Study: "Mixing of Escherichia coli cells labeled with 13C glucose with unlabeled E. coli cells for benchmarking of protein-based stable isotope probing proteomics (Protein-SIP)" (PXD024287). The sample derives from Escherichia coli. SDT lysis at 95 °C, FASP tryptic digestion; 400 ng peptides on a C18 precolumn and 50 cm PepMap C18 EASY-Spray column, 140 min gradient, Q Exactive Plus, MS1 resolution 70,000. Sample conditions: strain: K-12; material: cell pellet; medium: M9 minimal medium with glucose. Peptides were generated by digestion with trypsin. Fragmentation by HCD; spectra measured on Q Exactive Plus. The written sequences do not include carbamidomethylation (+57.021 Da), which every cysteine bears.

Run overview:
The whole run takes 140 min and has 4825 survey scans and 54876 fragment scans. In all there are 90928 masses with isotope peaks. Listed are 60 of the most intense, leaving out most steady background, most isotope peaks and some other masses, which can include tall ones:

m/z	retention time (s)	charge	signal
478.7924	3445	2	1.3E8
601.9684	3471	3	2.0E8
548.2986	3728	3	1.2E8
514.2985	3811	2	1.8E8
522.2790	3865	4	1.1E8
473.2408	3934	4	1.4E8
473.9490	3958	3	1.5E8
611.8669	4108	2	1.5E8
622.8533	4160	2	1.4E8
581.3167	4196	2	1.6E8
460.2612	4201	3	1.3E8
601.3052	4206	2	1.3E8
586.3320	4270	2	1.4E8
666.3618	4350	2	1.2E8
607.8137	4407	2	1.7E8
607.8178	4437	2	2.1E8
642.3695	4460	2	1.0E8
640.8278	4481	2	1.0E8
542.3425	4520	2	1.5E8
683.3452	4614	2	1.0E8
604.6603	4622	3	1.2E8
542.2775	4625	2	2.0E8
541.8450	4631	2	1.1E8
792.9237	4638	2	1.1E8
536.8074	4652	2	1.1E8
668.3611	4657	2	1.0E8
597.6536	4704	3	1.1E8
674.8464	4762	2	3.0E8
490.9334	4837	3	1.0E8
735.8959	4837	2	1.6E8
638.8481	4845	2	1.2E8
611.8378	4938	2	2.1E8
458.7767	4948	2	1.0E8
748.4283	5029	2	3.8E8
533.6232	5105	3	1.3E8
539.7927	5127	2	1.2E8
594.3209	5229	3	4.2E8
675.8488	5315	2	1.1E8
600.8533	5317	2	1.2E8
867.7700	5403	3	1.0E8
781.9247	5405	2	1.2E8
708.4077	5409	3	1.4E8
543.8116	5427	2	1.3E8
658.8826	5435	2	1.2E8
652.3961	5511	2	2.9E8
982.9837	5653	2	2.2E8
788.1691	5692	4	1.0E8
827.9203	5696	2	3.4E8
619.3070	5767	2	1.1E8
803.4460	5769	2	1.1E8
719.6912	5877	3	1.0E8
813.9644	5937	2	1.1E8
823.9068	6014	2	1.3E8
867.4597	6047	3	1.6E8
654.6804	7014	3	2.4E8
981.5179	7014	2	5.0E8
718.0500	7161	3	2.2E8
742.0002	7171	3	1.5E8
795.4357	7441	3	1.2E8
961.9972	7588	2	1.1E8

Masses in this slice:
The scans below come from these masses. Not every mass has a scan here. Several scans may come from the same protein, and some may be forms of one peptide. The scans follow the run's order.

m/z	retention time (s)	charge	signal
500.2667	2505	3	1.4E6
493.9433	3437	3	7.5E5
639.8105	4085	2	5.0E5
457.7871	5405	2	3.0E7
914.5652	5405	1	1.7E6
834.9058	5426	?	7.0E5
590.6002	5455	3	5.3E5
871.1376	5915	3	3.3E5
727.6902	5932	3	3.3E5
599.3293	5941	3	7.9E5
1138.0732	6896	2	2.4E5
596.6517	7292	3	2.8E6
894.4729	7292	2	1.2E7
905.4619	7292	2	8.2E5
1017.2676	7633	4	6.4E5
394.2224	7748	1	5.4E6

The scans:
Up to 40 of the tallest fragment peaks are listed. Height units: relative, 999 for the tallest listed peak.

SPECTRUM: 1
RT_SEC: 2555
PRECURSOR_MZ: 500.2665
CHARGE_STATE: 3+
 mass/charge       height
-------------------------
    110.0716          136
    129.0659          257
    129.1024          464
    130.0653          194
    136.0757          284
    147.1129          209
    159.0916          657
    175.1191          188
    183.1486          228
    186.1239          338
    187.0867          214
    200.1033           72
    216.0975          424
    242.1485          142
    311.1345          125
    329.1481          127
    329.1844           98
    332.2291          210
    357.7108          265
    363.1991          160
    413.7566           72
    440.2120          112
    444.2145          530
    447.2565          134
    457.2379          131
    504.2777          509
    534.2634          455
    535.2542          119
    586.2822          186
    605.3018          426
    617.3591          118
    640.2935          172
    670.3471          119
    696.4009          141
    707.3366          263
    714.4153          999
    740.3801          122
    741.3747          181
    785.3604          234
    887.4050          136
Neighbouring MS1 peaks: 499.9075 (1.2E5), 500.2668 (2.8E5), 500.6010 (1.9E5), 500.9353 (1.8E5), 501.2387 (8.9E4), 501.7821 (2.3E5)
Shortlist: not identified

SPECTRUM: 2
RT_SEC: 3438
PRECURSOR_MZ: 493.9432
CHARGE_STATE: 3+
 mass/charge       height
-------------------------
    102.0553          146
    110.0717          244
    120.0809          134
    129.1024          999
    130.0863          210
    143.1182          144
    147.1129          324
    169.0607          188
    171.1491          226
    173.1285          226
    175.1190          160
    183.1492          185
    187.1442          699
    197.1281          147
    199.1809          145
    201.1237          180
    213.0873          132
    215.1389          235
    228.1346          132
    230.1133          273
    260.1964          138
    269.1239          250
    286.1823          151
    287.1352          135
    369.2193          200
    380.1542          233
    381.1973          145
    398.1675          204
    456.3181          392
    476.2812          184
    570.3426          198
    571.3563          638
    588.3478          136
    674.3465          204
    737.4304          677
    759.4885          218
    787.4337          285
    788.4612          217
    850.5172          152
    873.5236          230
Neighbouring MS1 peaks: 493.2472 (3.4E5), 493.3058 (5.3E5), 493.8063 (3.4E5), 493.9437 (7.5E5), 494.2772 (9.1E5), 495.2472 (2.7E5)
Shortlist:
- EGTQLTISGHPVLK (90%)
Ion assignments:
102.0553,a1+
110.0717,H immonium
129.1024,y1-H2O+
130.0863,y1-NH3+
147.1129,y1+
169.0607,b2-H2O+
260.1964,y2+
269.1239,internal GTQ-H2O
287.1352,internal GTQ
369.2193,y7++
398.1675,b4-H2O+
456.3181,y4+
476.2812,y9++
588.3478,y11-NH3++
737.4304,y7+
850.5172,y8+

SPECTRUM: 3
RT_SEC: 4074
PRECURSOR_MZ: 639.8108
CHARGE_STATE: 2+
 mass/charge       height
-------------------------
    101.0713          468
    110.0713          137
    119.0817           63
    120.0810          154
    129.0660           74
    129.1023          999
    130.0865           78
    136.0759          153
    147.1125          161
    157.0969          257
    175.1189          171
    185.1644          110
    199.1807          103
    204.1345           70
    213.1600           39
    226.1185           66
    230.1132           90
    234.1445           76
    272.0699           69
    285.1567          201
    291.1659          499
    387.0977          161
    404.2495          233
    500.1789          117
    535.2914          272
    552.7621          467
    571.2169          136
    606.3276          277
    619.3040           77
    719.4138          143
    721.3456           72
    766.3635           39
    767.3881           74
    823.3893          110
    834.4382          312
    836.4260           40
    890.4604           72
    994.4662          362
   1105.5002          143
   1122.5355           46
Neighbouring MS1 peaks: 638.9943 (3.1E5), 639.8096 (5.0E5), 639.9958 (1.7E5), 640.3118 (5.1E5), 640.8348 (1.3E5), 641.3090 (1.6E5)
Shortlist:
- GVQCDLAMIGSK (99%)
Ion assignments:
101.0713,Q immonium
129.1023,a2+
130.0865,y1-NH3+
147.1125,y1+
157.0969,b2+
234.1445,y2+
285.1567,b3+
291.1659,y3+
404.2495,y4+
535.2914,y5+
552.7621,y10-H2O++
606.3276,y6+
719.4138,y7+
834.4382,y8+
994.4662,y9+
1105.5002,y10-NH3+
1122.5355,y10+

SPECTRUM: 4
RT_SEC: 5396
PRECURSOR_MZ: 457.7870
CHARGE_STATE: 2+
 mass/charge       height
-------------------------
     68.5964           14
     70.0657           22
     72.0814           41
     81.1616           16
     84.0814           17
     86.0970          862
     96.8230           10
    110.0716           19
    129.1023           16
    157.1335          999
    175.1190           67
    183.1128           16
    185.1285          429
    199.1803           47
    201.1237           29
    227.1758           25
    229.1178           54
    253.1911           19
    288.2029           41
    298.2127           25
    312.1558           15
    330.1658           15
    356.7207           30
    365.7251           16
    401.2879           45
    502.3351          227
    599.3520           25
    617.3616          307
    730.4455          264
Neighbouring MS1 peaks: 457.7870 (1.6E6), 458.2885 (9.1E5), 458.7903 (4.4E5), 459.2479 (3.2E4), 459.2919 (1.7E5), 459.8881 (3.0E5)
Shortlist:
- ALLDTLLR (99%)
Ion assignments:
86.0970,L/I immonium
157.1335,a2+
175.1190,y1+
185.1285,b2+
199.1803,internal LL-CO
201.1237,internal LD-CO
227.1758,internal LL
229.1178,internal LD
288.2029,y2+
298.2127,b3+
312.1558,internal LDT-H2O
330.1658,internal LDT
356.7207,y6-H2O++
365.7251,y6++
401.2879,y3+
502.3351,y4+
599.3520,y5-H2O+
617.3616,y5+
730.4455,y6+

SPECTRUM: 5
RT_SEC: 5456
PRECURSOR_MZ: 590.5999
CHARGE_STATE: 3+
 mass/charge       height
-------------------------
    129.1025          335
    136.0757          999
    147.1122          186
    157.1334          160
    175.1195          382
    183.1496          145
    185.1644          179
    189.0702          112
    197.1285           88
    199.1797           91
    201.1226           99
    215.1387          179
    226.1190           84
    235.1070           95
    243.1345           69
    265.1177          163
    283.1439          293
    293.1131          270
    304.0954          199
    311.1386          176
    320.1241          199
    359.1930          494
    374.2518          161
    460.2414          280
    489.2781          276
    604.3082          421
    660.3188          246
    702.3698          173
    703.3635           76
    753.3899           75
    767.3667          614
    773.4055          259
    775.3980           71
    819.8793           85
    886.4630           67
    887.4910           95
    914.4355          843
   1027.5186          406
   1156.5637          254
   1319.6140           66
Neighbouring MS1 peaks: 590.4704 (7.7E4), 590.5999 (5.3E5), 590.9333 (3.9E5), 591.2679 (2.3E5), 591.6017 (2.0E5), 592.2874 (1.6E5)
Shortlist:
- MGDFYELFYDDAKR (99%)
Ion assignments:
136.0757,Y immonium
175.1195,y1+
189.0702,b2+
215.1387,internal EL-CO
243.1345,internal EL
265.1177,internal YE-CO
283.1439,internal FY-CO
293.1131,internal YE
304.0954,b3+
311.1386,internal FY
320.1241,internal GDF
374.2518,y3+
489.2781,y4+
604.3082,y5+
660.3188,y10++
767.3667,y6+
819.8793,y13++
914.4355,y7+
1027.5186,y8+
1156.5637,y9+
1319.6140,y10+

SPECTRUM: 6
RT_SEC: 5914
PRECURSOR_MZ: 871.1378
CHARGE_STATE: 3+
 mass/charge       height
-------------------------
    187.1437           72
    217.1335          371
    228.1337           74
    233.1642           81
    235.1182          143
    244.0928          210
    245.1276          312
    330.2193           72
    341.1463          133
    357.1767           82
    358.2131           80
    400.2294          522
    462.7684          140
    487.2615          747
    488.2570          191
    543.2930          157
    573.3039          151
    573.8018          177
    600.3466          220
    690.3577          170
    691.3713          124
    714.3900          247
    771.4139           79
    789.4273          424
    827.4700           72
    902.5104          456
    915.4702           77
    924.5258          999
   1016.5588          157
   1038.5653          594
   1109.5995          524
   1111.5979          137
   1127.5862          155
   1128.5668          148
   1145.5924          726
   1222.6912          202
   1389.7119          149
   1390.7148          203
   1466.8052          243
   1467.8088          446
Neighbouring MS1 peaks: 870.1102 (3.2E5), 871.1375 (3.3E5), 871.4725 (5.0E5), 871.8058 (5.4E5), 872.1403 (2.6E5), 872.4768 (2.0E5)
Shortlist:
- HPVVEQVLNEPFIANPLNLSPQR (99%)
Ion assignments:
217.1335,b4++
228.1337,internal QV
235.1182,b2+
244.0928,internal NE
245.1276,internal PF
341.1463,internal NEP
357.1767,internal VEQ
358.2131,internal PFI
400.2294,y3+
462.7684,y8++
487.2615,y4+
543.2930,internal PFIAN
573.3039,b10++
573.8018,b10++ 13C
600.3466,y5+
690.3577,b6+
714.3900,y6+
771.4139,b7-H2O+
789.4273,b7+
827.4700,y7+
902.5104,b8+
924.5258,y8+
1016.5588,b9+
1038.5653,y9+
1109.5995,y10+
1127.5862,b10-H2O+
1128.5668,b10-NH3+
1145.5924,b10+
1222.6912,y11+
1389.7119,b12+
1390.7148,b12+ 13C
1466.8052,y13+

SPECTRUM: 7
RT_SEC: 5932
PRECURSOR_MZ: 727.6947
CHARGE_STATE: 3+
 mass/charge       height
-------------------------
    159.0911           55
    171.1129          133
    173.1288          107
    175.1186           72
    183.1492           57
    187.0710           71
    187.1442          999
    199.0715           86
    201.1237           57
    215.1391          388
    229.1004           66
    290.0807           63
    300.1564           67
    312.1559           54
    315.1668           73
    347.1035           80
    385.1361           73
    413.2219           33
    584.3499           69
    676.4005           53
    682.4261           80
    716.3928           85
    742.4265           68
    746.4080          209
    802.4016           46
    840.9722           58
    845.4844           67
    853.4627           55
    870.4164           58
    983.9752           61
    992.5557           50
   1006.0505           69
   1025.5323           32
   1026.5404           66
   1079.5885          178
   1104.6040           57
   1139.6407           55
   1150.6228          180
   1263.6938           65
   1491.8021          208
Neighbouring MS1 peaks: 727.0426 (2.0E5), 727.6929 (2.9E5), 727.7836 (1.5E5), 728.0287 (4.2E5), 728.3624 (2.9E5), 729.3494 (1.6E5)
Shortlist:
- TLADCEPMLASFYHATLLK (99%)
Ion assignments:
187.0710,internal AD
187.1442,y3++
215.1391,b2+
229.1004,internal PM
290.0807,internal CE
300.1564,internal LAD
347.1035,internal ADC
413.2219,internal PMLA
682.4261,y6+
746.4080,y13++
845.4844,y7+
983.9752,y17++
992.5557,y8+
1079.5885,y9+
1150.6228,y10+
1491.8021,y13+

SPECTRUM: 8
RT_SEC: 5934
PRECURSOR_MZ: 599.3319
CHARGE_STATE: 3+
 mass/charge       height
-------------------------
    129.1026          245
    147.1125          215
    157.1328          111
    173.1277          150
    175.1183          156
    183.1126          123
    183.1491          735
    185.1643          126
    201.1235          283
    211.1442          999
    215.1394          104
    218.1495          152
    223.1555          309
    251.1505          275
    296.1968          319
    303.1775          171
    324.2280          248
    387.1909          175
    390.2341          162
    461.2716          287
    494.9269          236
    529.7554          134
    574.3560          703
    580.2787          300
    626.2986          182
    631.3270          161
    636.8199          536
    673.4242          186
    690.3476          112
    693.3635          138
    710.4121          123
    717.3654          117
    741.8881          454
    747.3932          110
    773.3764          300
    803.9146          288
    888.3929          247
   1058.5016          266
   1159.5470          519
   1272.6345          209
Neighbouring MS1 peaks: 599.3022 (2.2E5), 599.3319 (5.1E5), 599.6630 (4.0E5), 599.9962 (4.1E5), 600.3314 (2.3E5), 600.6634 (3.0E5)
Shortlist:
- LSIPLITGLDFGHEQR (90%)
Ion assignments:
173.1277,a2+
175.1183,y1+
183.1126,b2-H2O+
183.1491,internal IP-CO
201.1235,b2+
211.1442,internal IP
215.1394,internal IT
296.1968,b3-H2O+
303.1775,y2+
324.2280,internal IPL
387.1909,y6++
494.9269,y13+++
529.7554,y9++
580.2787,y10++
626.2986,y5+
636.8199,y11++
693.3635,y12++
741.8881,y13++
773.3764,y6+
888.3929,y7+
1058.5016,y9+
1159.5470,y10+
1272.6345,y11+
Apparently also in the isolation window: HIISINDLSRDDLNLVLATAAK, 4+, precursor 598.84. Ions: y1+ 147.1125, y2+ 218.1495, b2+ 251.1505, y4+ 390.2341, y5+ 461.2716, y6+ 574.3560, y7+ 673.4242

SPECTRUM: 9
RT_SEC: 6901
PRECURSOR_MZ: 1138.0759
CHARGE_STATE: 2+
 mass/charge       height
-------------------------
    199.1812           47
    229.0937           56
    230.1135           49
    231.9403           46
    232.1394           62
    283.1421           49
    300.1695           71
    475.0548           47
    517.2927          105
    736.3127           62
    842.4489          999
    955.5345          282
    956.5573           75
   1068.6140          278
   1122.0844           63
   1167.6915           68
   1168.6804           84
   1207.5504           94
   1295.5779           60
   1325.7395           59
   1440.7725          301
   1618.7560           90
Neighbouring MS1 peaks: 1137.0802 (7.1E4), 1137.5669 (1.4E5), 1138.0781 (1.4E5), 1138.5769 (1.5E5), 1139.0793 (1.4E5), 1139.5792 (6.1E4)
Shortlist:
- VNSFCNIDSAVLLPEVWVGR (90%)
Ion assignments:
232.1394,y2+
283.1421,b3-H2O+
517.2927,y4+
842.4489,y7+
955.5345,y8+
1068.6140,y9+
1167.6915,y10+
1207.5504,b11+
1325.7395,y12+
1440.7725,y13+

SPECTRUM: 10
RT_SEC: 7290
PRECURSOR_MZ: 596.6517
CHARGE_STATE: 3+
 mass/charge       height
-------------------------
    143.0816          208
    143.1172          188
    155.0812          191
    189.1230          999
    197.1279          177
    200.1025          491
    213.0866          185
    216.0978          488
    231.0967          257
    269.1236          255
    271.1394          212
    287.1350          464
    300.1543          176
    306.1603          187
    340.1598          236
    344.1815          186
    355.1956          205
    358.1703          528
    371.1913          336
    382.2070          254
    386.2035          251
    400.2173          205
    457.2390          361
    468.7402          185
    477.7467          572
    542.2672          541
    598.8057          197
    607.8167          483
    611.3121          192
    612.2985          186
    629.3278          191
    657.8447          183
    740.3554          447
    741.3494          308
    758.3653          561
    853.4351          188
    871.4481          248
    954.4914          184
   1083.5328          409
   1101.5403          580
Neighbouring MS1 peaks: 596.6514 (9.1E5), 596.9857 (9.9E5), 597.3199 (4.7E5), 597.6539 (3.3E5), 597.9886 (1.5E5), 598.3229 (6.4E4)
Shortlist:
- QASITQELTEIVSGAAAV (90%)
Ion assignments:
143.0816,internal AA
189.1230,y2+
200.1025,b2+
213.0866,internal TE-H2O
216.0978,internal SGA
231.0967,internal TE
269.1236,b3-H2O+
271.1394,internal GAAA
287.1350,b3+
344.1815,internal ELT
371.1913,internal QEL
382.2070,b4-H2O+
400.2173,b4+
457.2390,y6-H2O+
611.3121,b6-H2O+
612.2985,b6-NH3+
629.3278,b6+
740.3554,b7-H2O+
758.3653,b7+
853.4351,b8-H2O+
871.4481,b8+
954.4914,b9-H2O+
1083.5328,b10-H2O+
1101.5403,b10+

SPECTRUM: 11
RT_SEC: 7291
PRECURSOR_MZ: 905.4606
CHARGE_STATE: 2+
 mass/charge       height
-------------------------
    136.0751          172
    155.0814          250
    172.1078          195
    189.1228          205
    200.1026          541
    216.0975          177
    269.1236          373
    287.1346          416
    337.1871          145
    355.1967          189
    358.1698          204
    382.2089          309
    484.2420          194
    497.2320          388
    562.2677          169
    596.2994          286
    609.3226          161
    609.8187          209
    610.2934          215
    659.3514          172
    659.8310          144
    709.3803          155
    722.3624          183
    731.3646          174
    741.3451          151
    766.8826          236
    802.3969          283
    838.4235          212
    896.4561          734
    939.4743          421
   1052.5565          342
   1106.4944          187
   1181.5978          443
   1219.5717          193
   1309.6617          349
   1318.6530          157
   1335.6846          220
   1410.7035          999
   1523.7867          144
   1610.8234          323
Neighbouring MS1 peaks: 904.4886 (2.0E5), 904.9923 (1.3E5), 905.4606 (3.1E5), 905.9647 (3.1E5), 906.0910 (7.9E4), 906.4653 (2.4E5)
Shortlist: unidentified

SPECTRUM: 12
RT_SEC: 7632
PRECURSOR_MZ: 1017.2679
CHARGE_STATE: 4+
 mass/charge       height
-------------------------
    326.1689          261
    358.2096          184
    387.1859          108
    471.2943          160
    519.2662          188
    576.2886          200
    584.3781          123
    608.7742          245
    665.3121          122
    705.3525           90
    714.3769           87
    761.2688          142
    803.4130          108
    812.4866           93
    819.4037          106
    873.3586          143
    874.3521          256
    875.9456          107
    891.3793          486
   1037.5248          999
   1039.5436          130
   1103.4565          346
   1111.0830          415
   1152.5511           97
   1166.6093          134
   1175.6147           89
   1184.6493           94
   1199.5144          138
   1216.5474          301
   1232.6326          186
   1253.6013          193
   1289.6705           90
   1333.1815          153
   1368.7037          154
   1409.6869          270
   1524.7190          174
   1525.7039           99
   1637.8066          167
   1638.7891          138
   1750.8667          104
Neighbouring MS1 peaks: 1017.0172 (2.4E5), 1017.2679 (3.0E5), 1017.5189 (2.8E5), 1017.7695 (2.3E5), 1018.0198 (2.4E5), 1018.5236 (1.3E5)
Shortlist:
- QYQENDLPDLIASLDQPFLLILDGVTDPHNLGACLR via the M+2 peak (70%)
- QYQENDLPDLIASLDQ[Deamidated]PFLLILDGVTDPHNLGACLR via the M+1 peak (15%)
The 1 Da shift has two readings: isotope or deamidation.
Ion assignments (best match):
326.1689,internal DLP
358.2096,internal PFL
387.1859,internal ASLD
471.2943,internal PFLL
519.2662,y4+
576.2886,y5+
584.3781,internal PFLLI
705.3525,y13++
761.2688,b6-NH3+
803.4130,y7+
819.4037,y15++
873.3586,b7-H2O+
874.3521,b7-NH3+
875.9456,y16++
891.3793,b7+
1037.5248,y9+
1103.4565,b9+
1111.0830,y20++
1152.5511,y10+
1166.6093,y21-NH3++
1199.5144,b10-NH3+
1216.5474,b10+
1232.6326,y22++
1253.6013,y11+
1409.6869,y13+
1524.7190,y14+
1637.8066,y15+
1750.8667,y16+

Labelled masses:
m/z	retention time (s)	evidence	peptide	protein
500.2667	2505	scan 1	unlabelled	-
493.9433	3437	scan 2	EGTQLTISGHPVLK	ldcA
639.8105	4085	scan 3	GVQCDLAMIGSK	atpG
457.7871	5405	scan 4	ALLDTLLR	atpG
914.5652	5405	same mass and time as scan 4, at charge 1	ALLDTLLR	atpG
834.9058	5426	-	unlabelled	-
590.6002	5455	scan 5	MGDFYELFYDDAKR	mutS
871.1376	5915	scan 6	HPVVEQVLNEPFIANPLNLSPQR	mutS
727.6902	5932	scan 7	TLADCEPMLASFYHATLLK	cysE
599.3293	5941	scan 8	LSIPLITGLDFGHEQR	ldcA
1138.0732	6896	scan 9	VNSFCNIDSAVLLPEVWVGR	glgC
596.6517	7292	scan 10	QASITQELTEIVSGAAAV	atpG
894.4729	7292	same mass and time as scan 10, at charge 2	QASITQELTEIVSGAAAV	atpG
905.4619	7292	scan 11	unlabelled	-
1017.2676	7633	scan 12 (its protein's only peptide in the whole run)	QYQENDLPDLIASLDQPFLLILDGVTDPHNLGACLR via the M+2 peak (uncertain)	rlmB (rests on one peptide)
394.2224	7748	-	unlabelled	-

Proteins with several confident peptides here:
- Scans 2 and 8: 2 peptides of Murein tetrapeptide carboxypeptidase (ldcA, Q8XDJ8). These scans cover residues 258-273 and 290-303 of its 304 residues.
- Scans 3, 4 and 10: 3 peptides of ATP synthase gamma chain (atpG, P0ABA8). These scans cover residues 110-121, 214-221 and 270-287 of its 287 residues.
- Scans 5 and 6: 2 peptides of DNA mismatch repair protein MutS (mutS, P23909). These scans cover residues 33-46 and 585-607 of its 853 residues.